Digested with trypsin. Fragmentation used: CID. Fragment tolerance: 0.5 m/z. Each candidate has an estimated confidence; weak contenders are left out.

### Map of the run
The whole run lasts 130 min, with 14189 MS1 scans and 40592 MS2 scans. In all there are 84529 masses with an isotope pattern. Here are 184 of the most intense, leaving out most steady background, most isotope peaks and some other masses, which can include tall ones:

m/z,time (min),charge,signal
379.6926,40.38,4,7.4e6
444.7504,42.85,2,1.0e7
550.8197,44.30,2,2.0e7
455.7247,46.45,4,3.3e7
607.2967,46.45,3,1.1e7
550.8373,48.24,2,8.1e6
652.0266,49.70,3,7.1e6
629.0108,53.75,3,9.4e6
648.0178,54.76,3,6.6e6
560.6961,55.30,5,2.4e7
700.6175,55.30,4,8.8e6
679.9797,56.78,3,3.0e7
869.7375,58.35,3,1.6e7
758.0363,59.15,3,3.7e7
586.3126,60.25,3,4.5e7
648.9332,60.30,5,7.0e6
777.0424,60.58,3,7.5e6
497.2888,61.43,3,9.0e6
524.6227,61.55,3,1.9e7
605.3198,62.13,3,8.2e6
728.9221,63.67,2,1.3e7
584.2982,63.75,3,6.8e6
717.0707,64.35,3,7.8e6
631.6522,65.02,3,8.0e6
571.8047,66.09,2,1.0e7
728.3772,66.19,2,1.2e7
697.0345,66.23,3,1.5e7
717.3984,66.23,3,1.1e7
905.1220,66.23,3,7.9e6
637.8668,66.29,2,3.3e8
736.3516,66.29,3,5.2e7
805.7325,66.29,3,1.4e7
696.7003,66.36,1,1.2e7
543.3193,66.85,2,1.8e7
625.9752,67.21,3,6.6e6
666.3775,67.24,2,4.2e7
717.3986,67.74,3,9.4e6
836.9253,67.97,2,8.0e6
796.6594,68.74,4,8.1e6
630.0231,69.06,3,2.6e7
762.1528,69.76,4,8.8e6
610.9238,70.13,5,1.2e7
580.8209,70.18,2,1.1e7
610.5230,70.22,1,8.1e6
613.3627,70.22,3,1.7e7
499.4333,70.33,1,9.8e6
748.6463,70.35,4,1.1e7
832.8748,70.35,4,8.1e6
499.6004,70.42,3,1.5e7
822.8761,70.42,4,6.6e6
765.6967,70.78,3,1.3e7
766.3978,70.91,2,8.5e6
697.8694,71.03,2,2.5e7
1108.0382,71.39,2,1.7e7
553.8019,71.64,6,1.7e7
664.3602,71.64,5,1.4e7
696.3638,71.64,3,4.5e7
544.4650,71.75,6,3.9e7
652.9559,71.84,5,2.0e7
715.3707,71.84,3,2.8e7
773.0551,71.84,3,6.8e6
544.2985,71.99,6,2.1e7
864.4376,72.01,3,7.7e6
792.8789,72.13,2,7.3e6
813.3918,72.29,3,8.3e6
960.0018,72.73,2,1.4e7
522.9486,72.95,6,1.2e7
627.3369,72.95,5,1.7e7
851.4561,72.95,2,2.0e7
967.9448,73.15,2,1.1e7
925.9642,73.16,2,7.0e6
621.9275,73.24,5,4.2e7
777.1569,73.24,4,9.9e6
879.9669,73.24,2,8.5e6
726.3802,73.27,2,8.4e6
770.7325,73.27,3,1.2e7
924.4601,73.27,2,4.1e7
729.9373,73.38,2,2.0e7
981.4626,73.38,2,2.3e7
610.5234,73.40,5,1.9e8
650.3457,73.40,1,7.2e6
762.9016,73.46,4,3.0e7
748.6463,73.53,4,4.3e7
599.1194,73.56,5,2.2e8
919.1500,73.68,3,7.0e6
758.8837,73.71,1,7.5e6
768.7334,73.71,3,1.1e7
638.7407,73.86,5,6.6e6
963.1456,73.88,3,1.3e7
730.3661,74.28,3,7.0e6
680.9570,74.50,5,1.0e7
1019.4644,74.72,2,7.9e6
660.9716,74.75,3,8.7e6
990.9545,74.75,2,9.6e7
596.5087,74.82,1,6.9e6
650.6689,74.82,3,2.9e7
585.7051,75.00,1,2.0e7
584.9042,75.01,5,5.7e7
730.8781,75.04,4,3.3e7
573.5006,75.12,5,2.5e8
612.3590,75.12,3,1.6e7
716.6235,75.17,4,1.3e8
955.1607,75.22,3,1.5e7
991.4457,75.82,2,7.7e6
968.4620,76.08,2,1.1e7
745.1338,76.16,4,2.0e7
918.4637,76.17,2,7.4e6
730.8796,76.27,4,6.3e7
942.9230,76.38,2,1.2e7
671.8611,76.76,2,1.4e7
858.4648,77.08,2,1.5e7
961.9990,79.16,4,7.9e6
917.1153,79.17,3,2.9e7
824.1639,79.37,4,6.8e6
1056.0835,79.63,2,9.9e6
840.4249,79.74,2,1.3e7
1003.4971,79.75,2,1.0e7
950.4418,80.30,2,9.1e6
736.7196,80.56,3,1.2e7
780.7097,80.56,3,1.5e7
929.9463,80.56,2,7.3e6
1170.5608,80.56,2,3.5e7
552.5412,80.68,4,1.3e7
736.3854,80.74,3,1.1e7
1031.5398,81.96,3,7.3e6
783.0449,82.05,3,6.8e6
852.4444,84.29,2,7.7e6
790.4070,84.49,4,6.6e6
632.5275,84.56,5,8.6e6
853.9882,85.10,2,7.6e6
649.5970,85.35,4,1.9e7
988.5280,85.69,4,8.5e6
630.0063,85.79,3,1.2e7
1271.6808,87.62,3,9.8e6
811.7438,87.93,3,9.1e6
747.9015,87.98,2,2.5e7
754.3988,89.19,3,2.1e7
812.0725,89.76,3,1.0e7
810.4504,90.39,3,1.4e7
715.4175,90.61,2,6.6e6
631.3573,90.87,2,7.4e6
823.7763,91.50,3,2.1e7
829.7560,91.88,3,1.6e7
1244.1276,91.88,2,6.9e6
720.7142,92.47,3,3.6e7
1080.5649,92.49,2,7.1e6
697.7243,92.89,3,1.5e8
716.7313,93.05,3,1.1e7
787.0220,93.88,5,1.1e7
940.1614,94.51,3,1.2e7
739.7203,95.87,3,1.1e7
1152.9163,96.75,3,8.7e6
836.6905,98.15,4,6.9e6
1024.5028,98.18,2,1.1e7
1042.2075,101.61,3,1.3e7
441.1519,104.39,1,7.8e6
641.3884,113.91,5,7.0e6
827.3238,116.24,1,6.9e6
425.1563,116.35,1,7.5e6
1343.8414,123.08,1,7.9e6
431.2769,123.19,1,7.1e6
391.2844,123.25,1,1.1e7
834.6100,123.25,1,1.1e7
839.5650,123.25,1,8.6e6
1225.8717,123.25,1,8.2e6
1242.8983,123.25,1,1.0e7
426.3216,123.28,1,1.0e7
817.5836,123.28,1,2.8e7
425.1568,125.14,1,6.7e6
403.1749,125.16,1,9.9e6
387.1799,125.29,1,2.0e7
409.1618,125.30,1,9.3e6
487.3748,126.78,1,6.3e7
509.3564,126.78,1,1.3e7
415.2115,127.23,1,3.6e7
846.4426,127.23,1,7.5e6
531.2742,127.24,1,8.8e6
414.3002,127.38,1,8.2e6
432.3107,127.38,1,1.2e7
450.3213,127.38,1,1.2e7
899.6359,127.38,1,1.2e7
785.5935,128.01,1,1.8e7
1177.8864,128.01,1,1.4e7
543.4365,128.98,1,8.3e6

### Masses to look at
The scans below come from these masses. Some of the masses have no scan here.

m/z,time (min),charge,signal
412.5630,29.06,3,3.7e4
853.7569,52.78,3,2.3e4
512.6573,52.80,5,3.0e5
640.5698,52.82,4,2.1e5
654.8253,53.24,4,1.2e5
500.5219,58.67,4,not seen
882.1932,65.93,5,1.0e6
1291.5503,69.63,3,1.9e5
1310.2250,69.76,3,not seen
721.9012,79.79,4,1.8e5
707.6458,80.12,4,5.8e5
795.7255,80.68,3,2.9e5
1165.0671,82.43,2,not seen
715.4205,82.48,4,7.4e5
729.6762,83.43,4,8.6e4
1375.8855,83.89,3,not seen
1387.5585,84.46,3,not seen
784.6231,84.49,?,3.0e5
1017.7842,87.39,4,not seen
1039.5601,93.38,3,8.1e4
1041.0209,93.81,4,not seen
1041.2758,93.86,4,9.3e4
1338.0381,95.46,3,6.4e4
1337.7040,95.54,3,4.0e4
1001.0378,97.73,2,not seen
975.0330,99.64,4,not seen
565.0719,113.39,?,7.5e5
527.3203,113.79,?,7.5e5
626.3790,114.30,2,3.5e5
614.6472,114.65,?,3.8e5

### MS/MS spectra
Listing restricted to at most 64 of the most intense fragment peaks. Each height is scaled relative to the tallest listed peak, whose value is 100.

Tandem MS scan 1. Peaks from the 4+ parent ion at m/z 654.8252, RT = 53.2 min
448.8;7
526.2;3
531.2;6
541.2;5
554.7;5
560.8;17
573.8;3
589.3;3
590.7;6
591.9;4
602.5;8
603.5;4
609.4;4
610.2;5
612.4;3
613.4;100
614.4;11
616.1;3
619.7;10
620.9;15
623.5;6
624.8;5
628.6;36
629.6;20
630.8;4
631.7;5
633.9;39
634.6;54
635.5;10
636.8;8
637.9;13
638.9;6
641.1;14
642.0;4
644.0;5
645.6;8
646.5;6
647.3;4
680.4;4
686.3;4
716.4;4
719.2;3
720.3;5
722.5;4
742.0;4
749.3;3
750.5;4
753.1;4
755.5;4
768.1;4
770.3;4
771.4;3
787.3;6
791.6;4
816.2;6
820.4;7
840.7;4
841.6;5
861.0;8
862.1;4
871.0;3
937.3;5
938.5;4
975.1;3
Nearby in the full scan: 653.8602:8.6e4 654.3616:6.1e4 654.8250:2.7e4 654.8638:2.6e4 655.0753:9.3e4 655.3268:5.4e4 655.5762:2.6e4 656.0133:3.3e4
Best candidate: [Carbamidomethyl]-ISGHLDQEPSLHYADLDHSVLGR, probability 0.30 or ISGHLDQEPSLH[Carbamidomethyl]YADLDHSVLGR, probability 0.20 or ISGH[Carbamidomethyl]LDQEPSLHYADLDHSVLGR, probability 0.20 or ISGHLD[Carbamidomethyl]QEPSLHYADLDHSVLGR, probability 0.05
The fragments leave the site open.
Matched peaks, assuming the first: {"531.2": "y(5)", "560.8": "y(15)+++", "680.4": "b(6)"}

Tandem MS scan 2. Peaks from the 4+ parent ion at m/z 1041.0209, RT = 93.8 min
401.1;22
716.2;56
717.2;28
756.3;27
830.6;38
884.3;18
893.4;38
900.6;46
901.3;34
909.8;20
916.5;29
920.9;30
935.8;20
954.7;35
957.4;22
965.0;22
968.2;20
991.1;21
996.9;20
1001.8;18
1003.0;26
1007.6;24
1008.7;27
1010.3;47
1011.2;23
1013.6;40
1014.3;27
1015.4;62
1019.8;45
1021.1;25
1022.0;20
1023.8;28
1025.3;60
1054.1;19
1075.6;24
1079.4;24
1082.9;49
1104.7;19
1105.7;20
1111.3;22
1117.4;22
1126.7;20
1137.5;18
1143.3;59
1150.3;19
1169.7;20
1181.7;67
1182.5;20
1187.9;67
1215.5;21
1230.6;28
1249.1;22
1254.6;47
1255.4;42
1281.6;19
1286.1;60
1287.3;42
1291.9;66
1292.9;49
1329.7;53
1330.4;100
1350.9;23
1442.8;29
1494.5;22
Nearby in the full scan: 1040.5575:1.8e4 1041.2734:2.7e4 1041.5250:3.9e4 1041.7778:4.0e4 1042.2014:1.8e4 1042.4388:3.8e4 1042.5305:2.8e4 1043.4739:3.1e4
Best candidate: LPKPWDPDDAETVVELAQDLEPLKGTEEESLDEALLR, probability 0.90
Matched peaks: {"401.1": "y(3)", "716.2": "y(6)", "717.2": "y(6) 13C", "916.5": "y(8)", "965.0": "y(17)++", "1003.0": "b(18)++", "1079.4": "y(19)++", "1082.9": "b(29)+++", "1117.4": "b(20)++ or b(10)-H2O", "1143.3": "y(20)++", "1169.7": "y(21)-H2O++", "1181.7": "b(21)++", "1187.9": "b(32)+++", "1254.6": "b(34)+++", "1329.7": "b(36)+++", "1350.9": "b(24)++", "1494.5": "b(27)++"}

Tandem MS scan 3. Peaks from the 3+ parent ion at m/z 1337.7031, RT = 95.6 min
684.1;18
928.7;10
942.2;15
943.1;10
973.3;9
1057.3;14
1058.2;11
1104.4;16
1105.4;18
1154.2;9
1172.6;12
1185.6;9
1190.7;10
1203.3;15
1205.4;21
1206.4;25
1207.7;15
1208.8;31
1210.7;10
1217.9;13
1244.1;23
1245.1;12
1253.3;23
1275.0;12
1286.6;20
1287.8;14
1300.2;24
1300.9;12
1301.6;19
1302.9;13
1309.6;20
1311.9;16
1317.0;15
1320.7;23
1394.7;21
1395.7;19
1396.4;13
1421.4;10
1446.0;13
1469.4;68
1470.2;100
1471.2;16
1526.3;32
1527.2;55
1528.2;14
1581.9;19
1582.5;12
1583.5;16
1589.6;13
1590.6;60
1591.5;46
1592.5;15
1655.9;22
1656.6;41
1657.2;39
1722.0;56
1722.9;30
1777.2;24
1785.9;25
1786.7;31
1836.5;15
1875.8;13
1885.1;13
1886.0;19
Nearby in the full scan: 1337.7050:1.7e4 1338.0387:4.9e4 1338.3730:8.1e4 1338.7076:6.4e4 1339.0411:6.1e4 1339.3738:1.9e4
Best candidate: QLTVQMMQNPQILAALQERLDGLVDTPTGYIESLPK, probability 0.90
Matched peaks: {"1104.4": "y(10) or y(30)+++", "1154.2": "b(20)++", "1172.6": "y(21)++", "1205.4": "y(11)", "1244.1": "y(23)++", "1300.2": "y(24)++", "1320.7": "y(12)", "1394.7": "b(12)-H2O or b(25)-H2O++", "1469.4": "y(27)++", "1526.3": "y(28)++", "1590.6": "y(29)++", "1655.9": "y(30)++"}

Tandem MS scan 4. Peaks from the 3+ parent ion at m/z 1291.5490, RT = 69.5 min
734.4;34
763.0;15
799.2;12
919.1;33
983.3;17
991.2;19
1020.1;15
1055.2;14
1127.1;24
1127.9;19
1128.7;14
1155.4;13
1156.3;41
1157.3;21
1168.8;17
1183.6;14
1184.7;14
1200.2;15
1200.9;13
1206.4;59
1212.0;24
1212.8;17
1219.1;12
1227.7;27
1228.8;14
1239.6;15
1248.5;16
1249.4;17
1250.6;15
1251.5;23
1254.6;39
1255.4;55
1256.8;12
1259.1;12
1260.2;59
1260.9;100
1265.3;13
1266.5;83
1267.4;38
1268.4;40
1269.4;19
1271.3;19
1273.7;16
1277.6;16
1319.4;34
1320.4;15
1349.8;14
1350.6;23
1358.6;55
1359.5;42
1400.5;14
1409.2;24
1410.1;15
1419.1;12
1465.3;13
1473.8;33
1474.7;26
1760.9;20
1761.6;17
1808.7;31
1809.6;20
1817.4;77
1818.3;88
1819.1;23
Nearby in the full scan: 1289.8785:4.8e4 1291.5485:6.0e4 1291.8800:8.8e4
Best candidate: GFGSFRFPSGNQGGAGPSQGSGGGTGGSVYTEDNDDDLYG with an M+1 precursor, probability 0.90
Matched peaks: {"734.4": "b(15)++", "763.0": "b(16)++", "919.1": "b(19)++", "991.2": "b(21)++", "1055.2": "y(9)", "1127.1": "b(25)++", "1155.4": "b(26)++", "1156.3": "y(10)", "1157.3": "y(10) 13C", "1227.7": "b(28)++", "1319.4": "y(11)", "1320.4": "y(11) 13C", "1349.8": "b(30)-H2O++", "1358.6": "b(30)++", "1409.2": "b(31)++", "1473.8": "b(32)++", "1760.9": "b(37)++", "1817.4": "b(38)++"}

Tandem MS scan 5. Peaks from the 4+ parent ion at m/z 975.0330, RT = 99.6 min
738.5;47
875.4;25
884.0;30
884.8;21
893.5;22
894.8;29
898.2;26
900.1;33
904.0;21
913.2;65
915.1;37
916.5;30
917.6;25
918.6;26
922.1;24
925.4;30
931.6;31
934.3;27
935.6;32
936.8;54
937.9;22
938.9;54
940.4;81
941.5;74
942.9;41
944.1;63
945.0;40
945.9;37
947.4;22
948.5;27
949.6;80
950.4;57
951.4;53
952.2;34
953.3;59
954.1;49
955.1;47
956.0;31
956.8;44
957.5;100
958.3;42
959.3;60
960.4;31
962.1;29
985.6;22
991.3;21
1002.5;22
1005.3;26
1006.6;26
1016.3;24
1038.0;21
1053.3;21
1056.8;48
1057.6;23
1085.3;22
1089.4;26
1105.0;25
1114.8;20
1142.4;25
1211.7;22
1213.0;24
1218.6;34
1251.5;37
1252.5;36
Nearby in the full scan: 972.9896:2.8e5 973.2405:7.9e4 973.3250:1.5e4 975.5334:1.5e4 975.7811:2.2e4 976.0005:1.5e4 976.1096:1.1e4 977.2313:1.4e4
Best candidate: [Carbamidomethyl]-KASHIQLDSLPEVPLLVDVPC[Carbamidomethyl]LSAQLDDSILNIVK, probability 0.25 or KASH[Carbamidomethyl]IQLDSLPEVPLLVDVPC[Carbamidomethyl]LSAQLDDSILNIVK, probability 0.05
The fragments leave the site open.
Matched peaks, assuming the first: {"738.5": "b(13)++", "893.5": "y(16)++", "900.1": "b(16)++", "942.9": "y(17)++", "949.6": "b(17)++", "1056.8": "b(19)++", "1211.7": "y(22)++"}

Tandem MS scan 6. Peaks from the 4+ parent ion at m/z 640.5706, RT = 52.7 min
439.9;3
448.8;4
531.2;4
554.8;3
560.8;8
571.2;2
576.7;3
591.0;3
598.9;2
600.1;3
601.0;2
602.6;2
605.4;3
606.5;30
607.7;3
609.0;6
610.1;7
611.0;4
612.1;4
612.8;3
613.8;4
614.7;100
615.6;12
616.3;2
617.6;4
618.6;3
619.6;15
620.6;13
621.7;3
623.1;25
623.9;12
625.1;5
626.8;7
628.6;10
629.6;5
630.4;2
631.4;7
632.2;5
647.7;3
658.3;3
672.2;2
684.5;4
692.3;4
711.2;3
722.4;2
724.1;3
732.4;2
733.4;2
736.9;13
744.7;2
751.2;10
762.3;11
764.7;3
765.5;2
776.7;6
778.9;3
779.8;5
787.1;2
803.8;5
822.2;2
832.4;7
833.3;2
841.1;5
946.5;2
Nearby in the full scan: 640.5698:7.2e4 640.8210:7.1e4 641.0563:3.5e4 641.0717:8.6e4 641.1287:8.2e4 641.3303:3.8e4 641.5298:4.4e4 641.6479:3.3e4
Best candidate: ISGHLDQEPSLHYADLDHSVLGR, probability 0.95
Matched peaks: {"560.8": "y(15)+++", "614.7": "y(11)-H2O++ or y(11)-NH3++", "623.1": "b(6) or y(11)++", "751.2": "b(7)"}

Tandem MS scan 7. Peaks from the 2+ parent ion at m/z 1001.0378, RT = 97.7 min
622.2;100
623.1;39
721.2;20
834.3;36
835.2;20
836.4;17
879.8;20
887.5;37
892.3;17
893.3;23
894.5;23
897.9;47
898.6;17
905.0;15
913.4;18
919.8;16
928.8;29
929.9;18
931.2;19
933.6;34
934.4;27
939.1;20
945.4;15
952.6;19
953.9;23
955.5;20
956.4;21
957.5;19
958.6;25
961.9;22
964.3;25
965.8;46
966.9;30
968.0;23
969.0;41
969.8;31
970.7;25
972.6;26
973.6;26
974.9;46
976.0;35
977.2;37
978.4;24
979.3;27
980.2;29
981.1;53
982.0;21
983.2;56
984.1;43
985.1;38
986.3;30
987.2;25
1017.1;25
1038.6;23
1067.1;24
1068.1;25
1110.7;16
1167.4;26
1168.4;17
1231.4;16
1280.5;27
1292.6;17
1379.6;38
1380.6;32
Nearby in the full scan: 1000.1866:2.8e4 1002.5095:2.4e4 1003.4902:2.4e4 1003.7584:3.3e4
Best candidate: AEVEDLLQGLVLVSLC[Carbamidomethyl]SR, probability 0.90
Matched peaks: {"622.2": "y(5)", "623.1": "y(5) 13C", "721.2": "y(6)", "834.3": "y(7)", "835.2": "y(7) 13C", "955.5": "b(9)", "965.8": "y(17)++", "1167.4": "b(11)", "1168.4": "b(11) 13C", "1231.4": "y(11)", "1280.5": "b(12)", "1379.6": "b(13)", "1380.6": "b(13) 13C"}

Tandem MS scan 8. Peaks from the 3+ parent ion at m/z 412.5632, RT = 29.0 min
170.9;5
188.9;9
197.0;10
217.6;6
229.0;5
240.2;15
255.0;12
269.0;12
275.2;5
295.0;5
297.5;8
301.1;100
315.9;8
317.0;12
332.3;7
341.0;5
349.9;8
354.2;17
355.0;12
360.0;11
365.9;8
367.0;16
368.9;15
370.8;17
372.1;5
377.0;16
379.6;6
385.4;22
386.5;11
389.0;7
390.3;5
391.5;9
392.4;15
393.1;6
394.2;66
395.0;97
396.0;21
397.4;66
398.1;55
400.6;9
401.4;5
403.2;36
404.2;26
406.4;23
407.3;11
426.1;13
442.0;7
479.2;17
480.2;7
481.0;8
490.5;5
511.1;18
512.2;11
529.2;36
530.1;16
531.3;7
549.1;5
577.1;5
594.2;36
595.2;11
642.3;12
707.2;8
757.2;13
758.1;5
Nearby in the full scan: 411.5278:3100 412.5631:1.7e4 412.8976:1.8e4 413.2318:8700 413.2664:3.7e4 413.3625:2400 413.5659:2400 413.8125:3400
Best candidate: unassigned

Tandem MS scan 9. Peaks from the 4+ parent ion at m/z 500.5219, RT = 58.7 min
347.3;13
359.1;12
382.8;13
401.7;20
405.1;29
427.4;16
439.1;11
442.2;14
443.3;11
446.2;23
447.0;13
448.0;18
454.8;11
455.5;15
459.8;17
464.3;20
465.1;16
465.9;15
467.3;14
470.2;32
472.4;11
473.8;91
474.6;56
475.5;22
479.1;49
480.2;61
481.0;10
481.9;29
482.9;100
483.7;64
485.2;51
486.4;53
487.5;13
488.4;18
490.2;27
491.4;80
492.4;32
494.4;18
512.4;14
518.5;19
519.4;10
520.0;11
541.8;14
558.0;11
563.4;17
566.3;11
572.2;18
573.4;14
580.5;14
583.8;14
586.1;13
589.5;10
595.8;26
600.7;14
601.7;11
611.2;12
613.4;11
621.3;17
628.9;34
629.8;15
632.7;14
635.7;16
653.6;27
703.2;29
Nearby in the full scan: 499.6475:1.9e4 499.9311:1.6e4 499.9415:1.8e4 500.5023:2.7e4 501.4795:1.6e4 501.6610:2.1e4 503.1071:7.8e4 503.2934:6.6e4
Best candidate: HRSTIVDC[Carbamidomethyl]LKDLDVSIK, probability 0.95
Matched peaks: {"446.2": "y(4)", "485.2": "b(8)++", "541.8": "b(9)++", "595.8": "y(10)++"}

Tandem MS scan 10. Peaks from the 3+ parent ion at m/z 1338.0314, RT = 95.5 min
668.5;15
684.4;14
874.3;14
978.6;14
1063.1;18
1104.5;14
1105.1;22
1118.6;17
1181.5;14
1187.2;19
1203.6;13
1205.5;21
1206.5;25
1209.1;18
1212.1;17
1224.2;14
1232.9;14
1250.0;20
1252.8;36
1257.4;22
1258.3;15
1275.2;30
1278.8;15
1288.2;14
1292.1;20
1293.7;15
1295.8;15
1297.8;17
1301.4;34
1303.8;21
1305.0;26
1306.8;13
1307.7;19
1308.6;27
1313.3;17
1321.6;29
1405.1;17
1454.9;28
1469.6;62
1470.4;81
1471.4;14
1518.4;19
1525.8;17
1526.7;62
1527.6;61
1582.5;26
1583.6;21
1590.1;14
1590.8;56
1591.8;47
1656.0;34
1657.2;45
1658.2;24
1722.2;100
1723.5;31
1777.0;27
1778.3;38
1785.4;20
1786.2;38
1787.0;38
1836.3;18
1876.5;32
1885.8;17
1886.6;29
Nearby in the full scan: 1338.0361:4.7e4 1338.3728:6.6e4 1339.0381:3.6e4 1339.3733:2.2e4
Best candidate: QLTVQMMQNPQILAALQ[Deamidated]ERLDGLVDTPTGYIESLPK, probability 0.30
Matched peaks: {"684.4": "b(6)-NH3", "1104.5": "y(10)", "1205.5": "y(11)", "1209.1": "y(22)++", "1212.1": "b(21)++", "1224.2": "y(33)+++", "1288.2": "b(23)-H2O++", "1454.9": "b(26)++", "1469.6": "y(27)++", "1525.8": "b(13)", "1526.7": "y(28)++", "1582.5": "b(29)++", "1590.8": "y(29)++", "1722.2": "y(31)++", "1785.4": "b(32)++", "1786.2": "y(32)++", "1885.8": "y(34)++"}

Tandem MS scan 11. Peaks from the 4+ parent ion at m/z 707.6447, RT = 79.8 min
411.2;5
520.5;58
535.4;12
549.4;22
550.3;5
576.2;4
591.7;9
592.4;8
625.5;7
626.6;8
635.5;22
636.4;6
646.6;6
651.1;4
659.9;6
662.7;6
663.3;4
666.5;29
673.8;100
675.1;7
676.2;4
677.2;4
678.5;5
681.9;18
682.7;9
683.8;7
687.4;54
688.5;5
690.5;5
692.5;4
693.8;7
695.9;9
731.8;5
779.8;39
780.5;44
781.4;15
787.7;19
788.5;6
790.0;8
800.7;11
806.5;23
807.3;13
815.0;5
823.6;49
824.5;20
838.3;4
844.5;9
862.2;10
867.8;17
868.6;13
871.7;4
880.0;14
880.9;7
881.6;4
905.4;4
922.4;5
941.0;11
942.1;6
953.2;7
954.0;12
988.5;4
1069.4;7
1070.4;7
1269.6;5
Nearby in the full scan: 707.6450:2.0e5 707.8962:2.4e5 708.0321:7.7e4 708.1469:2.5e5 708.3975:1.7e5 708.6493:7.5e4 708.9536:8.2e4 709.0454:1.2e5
Best candidate: IIALGPTGAQFLSPVIVEIPHFASHGR, probability 0.99
Matched peaks: {"411.2": "b(4)", "520.5": "y(14)+++", "535.4": "b(11)++", "549.4": "y(15)+++", "625.5": "y(11)++", "626.6": "b(13)-H2O++", "635.5": "b(13)++", "666.5": "b(7)", "681.9": "y(12)++", "779.8": "y(14)++", "787.7": "y(22)+++", "790.0": "b(16)++", "806.5": "y(23)+++", "823.6": "y(15)++", "844.5": "y(24)+++", "867.8": "y(25)+++", "880.0": "y(16)++", "1269.6": "b(13)"}

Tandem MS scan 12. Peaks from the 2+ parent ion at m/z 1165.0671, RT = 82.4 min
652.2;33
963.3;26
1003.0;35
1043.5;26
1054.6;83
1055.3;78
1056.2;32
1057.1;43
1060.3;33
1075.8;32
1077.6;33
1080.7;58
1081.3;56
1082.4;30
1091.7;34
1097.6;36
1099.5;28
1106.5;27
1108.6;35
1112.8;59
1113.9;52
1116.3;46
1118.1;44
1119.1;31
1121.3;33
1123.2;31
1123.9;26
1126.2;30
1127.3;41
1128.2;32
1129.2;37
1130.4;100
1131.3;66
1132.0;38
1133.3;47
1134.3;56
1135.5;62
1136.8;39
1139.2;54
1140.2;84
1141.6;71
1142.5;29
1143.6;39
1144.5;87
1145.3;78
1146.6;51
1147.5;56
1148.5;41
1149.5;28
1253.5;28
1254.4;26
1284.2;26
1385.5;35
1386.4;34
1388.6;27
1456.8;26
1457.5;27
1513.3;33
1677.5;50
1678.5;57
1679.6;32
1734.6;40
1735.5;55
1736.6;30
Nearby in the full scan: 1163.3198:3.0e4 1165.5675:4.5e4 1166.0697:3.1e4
Best candidate: IPEALAGPPN[Deamidated]DFGLFLSDDDPK, probability 0.35
Matched peaks: {"652.2": "b(7)", "1060.3": "y(20)++", "1099.5": "y(21)-H2O++", "1106.5": "y(10)", "1108.6": "y(21)++", "1253.5": "y(11)", "1254.4": "y(11) 13C", "1677.5": "y(15)", "1678.5": "y(15) 13C", "1734.6": "y(16)"}

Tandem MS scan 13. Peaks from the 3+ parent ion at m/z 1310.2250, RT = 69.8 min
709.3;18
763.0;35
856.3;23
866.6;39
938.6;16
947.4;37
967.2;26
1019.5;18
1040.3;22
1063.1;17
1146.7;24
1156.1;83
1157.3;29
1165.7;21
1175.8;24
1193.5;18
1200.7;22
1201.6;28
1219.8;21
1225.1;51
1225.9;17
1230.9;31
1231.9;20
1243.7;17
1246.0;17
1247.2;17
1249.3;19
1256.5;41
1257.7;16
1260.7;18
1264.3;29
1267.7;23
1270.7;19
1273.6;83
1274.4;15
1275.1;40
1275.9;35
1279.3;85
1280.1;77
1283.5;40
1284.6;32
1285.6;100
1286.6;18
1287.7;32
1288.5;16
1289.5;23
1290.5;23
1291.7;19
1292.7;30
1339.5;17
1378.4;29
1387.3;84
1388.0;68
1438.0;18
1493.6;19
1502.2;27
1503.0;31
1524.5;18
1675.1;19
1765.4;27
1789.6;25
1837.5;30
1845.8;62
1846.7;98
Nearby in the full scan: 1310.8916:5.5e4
Best candidate: [Carbamidomethyl]-GFGSFRFPSGNQGGAGPSQGSGGGTGGSVYTEDNDDDLYG, probability 0.25
Matched peaks: {"709.3": "b(6)", "763.0": "b(15)++", "856.3": "b(7)", "947.4": "b(19)++", "1019.5": "b(21)++", "1146.7": "b(25)-H2O++", "1193.5": "b(11)-H2O", "1247.2": "b(28)-H2O++", "1256.5": "b(28)++", "1339.5": "b(12)", "1387.3": "b(30)++", "1438.0": "b(31)++", "1502.2": "b(32)++", "1789.6": "b(37)++", "1845.8": "b(38)++"}

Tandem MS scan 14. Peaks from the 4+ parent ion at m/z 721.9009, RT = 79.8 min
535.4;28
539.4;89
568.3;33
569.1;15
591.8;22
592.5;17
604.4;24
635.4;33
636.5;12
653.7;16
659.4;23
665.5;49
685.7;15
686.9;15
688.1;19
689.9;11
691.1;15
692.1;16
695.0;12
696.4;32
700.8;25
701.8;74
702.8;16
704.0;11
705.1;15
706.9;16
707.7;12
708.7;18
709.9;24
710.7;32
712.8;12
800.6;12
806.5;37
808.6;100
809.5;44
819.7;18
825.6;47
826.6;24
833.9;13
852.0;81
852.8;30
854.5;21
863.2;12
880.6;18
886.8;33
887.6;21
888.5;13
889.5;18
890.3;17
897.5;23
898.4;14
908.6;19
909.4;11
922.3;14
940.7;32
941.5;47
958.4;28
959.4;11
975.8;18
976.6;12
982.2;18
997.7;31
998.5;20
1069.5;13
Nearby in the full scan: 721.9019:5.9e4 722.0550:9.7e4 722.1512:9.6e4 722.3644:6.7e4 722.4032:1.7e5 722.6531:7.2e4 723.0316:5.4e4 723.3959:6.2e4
Best candidate: IIALGPTGAQFLSPVIVEIPH[Carbamidomethyl]FASHGR, probability 0.15 or IIALGPTGAQFLSPVIVEIPHFASH[Carbamidomethyl]GR, probability 0.15
The fragments leave the site open.
Matched peaks, assuming the first: {"539.4": "y(14)+++", "568.3": "y(15)+++", "635.4": "b(13)++", "806.5": "y(22)+++", "808.6": "y(14)++", "825.6": "y(23)+++", "852.0": "y(15)++", "908.6": "y(16)++", "982.2": "y(17)++", "1069.5": "b(11)"}

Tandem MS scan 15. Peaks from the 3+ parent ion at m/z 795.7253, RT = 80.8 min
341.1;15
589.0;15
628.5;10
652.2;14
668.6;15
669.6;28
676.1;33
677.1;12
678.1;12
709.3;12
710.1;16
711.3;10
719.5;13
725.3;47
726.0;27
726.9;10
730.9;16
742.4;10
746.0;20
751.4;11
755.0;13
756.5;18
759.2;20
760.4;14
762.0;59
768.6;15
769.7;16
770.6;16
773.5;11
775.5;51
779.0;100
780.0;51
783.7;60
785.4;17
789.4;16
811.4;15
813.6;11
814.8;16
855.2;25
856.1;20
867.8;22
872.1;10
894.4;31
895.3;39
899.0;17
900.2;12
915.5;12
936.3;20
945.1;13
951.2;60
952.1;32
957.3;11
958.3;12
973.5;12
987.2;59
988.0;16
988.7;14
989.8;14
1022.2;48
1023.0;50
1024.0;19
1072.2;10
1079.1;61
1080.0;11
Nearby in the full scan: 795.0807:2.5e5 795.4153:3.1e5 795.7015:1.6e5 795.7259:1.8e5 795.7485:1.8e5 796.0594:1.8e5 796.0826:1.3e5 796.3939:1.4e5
Best candidate: no peptide assigned

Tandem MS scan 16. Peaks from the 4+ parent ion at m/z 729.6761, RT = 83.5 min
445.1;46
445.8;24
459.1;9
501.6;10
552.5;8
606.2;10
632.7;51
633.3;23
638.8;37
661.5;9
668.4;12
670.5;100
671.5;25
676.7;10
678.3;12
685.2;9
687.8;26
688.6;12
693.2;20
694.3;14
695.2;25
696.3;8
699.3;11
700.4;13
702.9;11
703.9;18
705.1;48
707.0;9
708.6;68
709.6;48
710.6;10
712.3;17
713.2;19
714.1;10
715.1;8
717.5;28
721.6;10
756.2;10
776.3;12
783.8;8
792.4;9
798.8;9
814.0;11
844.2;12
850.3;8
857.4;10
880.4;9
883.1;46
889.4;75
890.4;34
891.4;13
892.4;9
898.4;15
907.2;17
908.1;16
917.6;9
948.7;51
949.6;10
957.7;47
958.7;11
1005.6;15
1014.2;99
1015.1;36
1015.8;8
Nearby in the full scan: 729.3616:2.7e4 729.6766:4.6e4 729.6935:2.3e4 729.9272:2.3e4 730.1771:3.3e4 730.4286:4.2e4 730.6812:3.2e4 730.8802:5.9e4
Best candidate: [Carbamidomethyl]-LVNLQHLDLLNNRLVTLPVSFAQLK, probability 0.35 or LVNLQHLD[Carbamidomethyl]LLNNRLVTLPVSFAQLK, probability 0.20 or LVNLQH[Carbamidomethyl]LDLLNNRLVTLPVSFAQLK, probability 0.15
The fragments leave the site open.
Matched peaks, assuming the first: {"459.1": "y(4)", "552.5": "b(9)++ or y(10)++", "606.2": "y(5)", "638.8": "b(16)+++", "792.4": "y(7)", "857.4": "b(14)++ or b(7)-H2O", "883.1": "y(23)+++", "889.4": "y(8)", "890.4": "y(8) 13C", "907.2": "y(16)++ or b(15)++", "948.7": "b(16)-H2O++", "957.7": "b(16)++", "1014.2": "b(17)++"}

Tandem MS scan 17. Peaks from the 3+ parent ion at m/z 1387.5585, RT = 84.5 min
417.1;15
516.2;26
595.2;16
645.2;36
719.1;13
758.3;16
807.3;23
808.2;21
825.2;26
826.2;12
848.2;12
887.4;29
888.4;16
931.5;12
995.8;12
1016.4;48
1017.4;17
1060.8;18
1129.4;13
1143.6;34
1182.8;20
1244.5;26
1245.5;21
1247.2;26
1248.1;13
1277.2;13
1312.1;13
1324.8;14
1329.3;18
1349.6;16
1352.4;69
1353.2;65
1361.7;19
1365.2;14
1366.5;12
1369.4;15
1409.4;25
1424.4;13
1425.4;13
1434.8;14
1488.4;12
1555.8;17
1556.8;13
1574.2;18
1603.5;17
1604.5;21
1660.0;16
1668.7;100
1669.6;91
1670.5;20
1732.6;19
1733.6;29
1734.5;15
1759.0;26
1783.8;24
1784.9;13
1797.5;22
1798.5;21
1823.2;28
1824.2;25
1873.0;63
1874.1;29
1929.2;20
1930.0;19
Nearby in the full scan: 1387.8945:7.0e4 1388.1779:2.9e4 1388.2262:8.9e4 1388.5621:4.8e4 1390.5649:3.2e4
Best candidate: [Carbamidomethyl]-YQFVTEPEDEEDEEDEEEEEDDEDLEELEVLER, probability 0.60
Matched peaks: {"417.1": "y(3)", "516.2": "y(4)", "595.2": "b(4)", "645.2": "y(5)", "758.3": "y(6)", "807.3": "b(6)-H2O", "825.2": "b(6)", "826.2": "b(6) 13C", "887.4": "y(7)", "888.4": "y(7) 13C", "931.5": "y(15)++", "995.8": "y(16)++", "1016.4": "y(8)", "1017.4": "y(8) 13C", "1060.8": "y(17)++", "1129.4": "y(9)", "1182.8": "y(19)++", "1244.5": "y(10)", "1245.5": "y(10) 13C", "1247.2": "y(20)++", "1369.4": "y(22)++", "1424.4": "b(11)", "1555.8": "y(25)++", "1603.5": "y(13)", "1604.5": "y(13) 13C", "1668.7": "y(27)++", "1732.6": "y(14)", "1733.6": "y(28)++", "1759.0": "b(28)++", "1783.8": "y(29)++", "1797.5": "b(14)", "1798.5": "b(14) 13C", "1823.2": "b(29)++", "1873.0": "b(30)++", "1929.2": "b(31)++"}

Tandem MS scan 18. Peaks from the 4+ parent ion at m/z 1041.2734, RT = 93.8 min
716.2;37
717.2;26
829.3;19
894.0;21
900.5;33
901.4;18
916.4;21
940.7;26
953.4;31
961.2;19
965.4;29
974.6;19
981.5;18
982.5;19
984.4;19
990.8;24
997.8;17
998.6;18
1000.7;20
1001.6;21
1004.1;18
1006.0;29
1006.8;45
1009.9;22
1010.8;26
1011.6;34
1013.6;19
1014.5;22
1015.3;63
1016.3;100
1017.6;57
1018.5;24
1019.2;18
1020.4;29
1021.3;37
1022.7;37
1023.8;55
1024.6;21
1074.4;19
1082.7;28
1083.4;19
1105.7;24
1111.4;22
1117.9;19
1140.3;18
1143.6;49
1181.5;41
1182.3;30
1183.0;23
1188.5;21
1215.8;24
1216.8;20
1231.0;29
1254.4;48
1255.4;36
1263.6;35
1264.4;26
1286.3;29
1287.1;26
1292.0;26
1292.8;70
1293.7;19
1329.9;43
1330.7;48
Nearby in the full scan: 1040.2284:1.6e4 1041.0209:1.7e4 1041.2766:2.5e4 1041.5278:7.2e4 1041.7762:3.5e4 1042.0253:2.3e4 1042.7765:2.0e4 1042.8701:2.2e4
Best candidate: LPKPWDPDDAETVVELAQDLEPLKGTEEESLDEALLR with an M+1 precursor, probability 0.65 or LPKPWDPDDAETVVELAQ[Deamidated]DLEPLKGTEEESLDEALLR, probability 0.15
Either deamidation, or the instrument picked a heavier isotope.
Matched peaks, assuming the first: {"716.2": "y(6)", "829.3": "y(7)", "916.4": "y(8)", "1181.5": "b(21)++", "1254.4": "b(34)+++", "1329.9": "b(36)+++"}

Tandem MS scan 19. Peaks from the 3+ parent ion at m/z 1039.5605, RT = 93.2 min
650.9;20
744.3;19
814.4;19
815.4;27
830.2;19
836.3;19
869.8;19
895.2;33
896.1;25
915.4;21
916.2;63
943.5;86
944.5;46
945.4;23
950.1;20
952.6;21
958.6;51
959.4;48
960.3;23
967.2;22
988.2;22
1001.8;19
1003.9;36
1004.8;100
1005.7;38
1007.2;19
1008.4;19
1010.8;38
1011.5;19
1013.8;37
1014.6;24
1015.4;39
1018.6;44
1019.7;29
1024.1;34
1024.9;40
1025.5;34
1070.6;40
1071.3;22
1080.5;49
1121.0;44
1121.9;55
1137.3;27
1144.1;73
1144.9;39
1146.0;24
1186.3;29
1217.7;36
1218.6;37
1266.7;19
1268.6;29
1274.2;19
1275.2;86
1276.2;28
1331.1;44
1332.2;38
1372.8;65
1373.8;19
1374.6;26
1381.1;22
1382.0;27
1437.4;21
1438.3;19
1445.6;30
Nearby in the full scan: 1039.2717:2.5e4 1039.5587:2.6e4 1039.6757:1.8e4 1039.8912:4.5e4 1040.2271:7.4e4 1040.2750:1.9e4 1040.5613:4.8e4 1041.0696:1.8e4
Best candidate: unknown

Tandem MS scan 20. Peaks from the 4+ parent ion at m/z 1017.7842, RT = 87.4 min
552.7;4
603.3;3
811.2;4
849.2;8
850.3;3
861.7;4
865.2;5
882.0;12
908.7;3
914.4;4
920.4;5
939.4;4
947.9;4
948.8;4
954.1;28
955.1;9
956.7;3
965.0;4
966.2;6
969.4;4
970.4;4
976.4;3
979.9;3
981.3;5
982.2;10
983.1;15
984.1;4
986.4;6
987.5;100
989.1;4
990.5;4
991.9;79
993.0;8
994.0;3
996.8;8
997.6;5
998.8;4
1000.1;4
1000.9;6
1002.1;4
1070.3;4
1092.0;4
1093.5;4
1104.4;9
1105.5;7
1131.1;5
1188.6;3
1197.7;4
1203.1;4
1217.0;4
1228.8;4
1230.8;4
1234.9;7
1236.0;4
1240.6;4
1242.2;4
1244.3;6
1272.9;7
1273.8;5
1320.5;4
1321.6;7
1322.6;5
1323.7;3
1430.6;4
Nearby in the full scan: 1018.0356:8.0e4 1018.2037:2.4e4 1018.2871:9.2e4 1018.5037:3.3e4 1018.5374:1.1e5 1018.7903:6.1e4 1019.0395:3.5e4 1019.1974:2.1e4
Best candidate: [Carbamidomethyl]-QLTVQMMQNPQILAALQERLDGLVDTPTGYIESLPK, probability 0.25
Matched peaks: {"849.2": "y(7)", "850.3": "y(7) 13C", "987.5": "y(18)++", "1104.4": "y(10)", "1105.5": "y(10) 13C", "1320.5": "y(12)"}

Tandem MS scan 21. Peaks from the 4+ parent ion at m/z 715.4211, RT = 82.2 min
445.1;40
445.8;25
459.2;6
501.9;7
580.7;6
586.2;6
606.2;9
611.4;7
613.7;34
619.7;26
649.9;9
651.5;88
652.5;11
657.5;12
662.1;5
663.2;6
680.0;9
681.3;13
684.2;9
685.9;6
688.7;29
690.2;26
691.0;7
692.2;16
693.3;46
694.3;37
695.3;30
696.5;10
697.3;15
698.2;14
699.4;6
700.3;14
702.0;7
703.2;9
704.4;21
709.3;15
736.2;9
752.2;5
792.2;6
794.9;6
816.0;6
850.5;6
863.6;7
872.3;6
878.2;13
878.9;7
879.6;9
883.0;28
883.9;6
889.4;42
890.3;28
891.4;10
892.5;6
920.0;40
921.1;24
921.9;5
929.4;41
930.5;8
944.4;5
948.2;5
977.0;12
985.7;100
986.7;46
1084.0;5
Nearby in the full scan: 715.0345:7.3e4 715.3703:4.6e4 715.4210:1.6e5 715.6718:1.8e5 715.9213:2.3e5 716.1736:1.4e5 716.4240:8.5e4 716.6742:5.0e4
Best candidate: LVNLQHLDLLNNRLVTLPVSFAQLK, probability 0.90
Matched peaks: {"459.2": "y(4)", "501.9": "y(9)++", "606.2": "y(5)", "681.3": "y(18)+++", "693.3": "y(6)", "850.5": "y(15)++", "883.0": "y(23)+++", "889.4": "y(8)", "890.3": "y(8) 13C", "920.0": "b(16)-H2O++", "929.4": "b(16)++", "985.7": "b(17)++"}

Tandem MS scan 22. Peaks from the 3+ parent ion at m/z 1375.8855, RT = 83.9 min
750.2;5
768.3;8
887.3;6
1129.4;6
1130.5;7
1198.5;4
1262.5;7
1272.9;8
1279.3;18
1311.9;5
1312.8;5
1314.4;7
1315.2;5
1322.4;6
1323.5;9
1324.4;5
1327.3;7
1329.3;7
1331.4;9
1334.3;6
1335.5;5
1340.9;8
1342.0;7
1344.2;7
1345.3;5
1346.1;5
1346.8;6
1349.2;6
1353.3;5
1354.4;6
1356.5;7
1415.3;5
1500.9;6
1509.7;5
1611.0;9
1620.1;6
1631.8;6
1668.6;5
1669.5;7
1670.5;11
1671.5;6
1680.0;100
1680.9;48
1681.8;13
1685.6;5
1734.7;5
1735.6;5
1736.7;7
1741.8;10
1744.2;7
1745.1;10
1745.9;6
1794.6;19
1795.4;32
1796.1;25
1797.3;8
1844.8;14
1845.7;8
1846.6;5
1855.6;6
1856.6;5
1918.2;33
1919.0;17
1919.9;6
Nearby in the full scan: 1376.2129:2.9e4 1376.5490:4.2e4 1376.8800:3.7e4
Best candidate: YQFVTEPEDEEDEEDEEEEEDDEDLEELEVLER plus a sodium ion in place of a proton (+21.982 Da), site not determined, probability 0.40
Matched peaks: {"768.3": "b(6)", "1611.0": "b(26)-H2O++", "1620.1": "b(26)++", "1680.0": "y(27)++", "1736.7": "y(14)-H2O", "1744.2": "y(28)++", "1794.6": "y(29)++", "1855.6": "b(15)", "1856.6": "b(15) 13C", "1918.2": "y(31)++"}

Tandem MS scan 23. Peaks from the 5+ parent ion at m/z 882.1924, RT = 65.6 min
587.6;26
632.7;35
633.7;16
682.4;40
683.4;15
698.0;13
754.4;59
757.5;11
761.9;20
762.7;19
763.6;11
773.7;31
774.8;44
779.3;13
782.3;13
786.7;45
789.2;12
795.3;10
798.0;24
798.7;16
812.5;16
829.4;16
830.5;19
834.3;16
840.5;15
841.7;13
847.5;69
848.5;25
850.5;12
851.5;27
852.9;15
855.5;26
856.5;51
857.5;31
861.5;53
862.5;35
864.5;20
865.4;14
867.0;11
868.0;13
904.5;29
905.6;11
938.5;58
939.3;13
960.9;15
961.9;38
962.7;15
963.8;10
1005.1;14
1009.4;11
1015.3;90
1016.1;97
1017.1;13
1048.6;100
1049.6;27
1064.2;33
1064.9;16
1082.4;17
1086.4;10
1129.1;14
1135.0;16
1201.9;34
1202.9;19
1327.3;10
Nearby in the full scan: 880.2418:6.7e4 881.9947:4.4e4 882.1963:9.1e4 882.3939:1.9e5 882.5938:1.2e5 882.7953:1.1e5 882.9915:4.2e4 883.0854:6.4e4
Best candidate: AYHPQC[Carbamidomethyl]FTC[Carbamidomethyl]VVC[Carbamidomethyl]AC[Carbamidomethyl]PLEGTSFIVDQANQPHC[Carbamidomethyl]VPDYHK with an M+1 precursor, probability 0.55 or AYHPQC[Carbamidomethyl]FTC[Carbamidomethyl]VVC[Carbamidomethyl]AC[Carbamidomethyl]PLEGTSFIVDQAN[Deamidated]QPHC[Carbamidomethyl]VPDYHK, probability 0.10 or AYHPQC[Carbamidomethyl]FTC[Carbamidomethyl]VVC[Carbamidomethyl]AC[Carbamidomethyl]PLEGTSFIVDQ[Deamidated]ANQPHC[Carbamidomethyl]VPDYHK, probability 0.10 or AYHPQC[Carbamidomethyl]FTC[Carbamidomethyl]VVC[Carbamidomethyl]AC[Carbamidomethyl]PLEGTSFIVDQANQ[Deamidated]PHC[Carbamidomethyl]VPDYHK, probability 0.05
Matched peaks, assuming the first: {"632.7": "b(10)++", "682.4": "b(11)++", "698.0": "y(11)++", "757.5": "b(6)", "904.5": "b(7)", "905.6": "b(7) 13C", "938.5": "y(24)+++", "961.9": "y(25)+++", "1015.3": "y(26)+++", "1048.6": "y(27)+++"}

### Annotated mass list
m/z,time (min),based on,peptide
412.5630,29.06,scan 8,unlabelled
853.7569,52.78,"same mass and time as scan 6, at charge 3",ISGHLDQEPSLHYADLDHSVLGR
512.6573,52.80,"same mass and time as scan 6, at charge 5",ISGHLDQEPSLHYADLDHSVLGR
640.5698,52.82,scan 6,ISGHLDQEPSLHYADLDHSVLGR
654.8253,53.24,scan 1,[Carbamidomethyl]-ISGHLDQEPSLHYADLDHSVLGR (only a guess)
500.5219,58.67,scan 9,HRSTIVDC[Carbamidomethyl]LKDLDVSIK
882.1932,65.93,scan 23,AYHPQC[Carbamidomethyl]FTC[Carbamidomethyl]VVC[Carbamidomethyl]AC[Carbamidomethyl]PLEGTSFIVDQANQPHC[Carbamidomethyl]VPDYHK with an M+1 precursor (modification uncertain)
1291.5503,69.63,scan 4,GFGSFRFPSGNQGGAGPSQGSGGGTGGSVYTEDNDDDLYG with an M+1 precursor
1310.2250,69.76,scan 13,[Carbamidomethyl]-GFGSFRFPSGNQGGAGPSQGSGGGTGGSVYTEDNDDDLYG (only a guess)
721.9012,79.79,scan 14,IIALGPTGAQFLSPVIVEIPH[Carbamidomethyl]FASHGR (only a guess)
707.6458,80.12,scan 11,IIALGPTGAQFLSPVIVEIPHFASHGR
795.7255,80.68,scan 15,unlabelled
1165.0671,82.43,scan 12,IPEALAGPPN[Deamidated]DFGLFLSDDDPK (only a guess)
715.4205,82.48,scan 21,LVNLQHLDLLNNRLVTLPVSFAQLK
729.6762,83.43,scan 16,[Carbamidomethyl]-LVNLQHLDLLNNRLVTLPVSFAQLK (only a guess)
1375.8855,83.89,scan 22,YQFVTEPEDEEDEEDEEEEEDDEDLEELEVLER with a sodium ion in place of a proton (+21.982 Da); the site is not settled (only a guess)
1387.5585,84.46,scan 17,[Carbamidomethyl]-YQFVTEPEDEEDEEDEEEEEDDEDLEELEVLER (uncertain)
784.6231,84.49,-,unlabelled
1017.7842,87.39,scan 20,[Carbamidomethyl]-QLTVQMMQNPQILAALQERLDGLVDTPTGYIESLPK (only a guess)
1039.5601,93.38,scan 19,unlabelled
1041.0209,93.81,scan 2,LPKPWDPDDAETVVELAQDLEPLKGTEEESLDEALLR
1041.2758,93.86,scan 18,LPKPWDPDDAETVVELAQDLEPLKGTEEESLDEALLR with an M+1 precursor (uncertain)
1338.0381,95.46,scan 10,QLTVQMMQNPQILAALQ[Deamidated]ERLDGLVDTPTGYIESLPK (only a guess)
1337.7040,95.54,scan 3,QLTVQMMQNPQILAALQERLDGLVDTPTGYIESLPK
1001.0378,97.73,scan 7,AEVEDLLQGLVLVSLC[Carbamidomethyl]SR
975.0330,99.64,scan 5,[Carbamidomethyl]-KASHIQLDSLPEVPLLVDVPC[Carbamidomethyl]LSAQLDDSILNIVK (only a guess)
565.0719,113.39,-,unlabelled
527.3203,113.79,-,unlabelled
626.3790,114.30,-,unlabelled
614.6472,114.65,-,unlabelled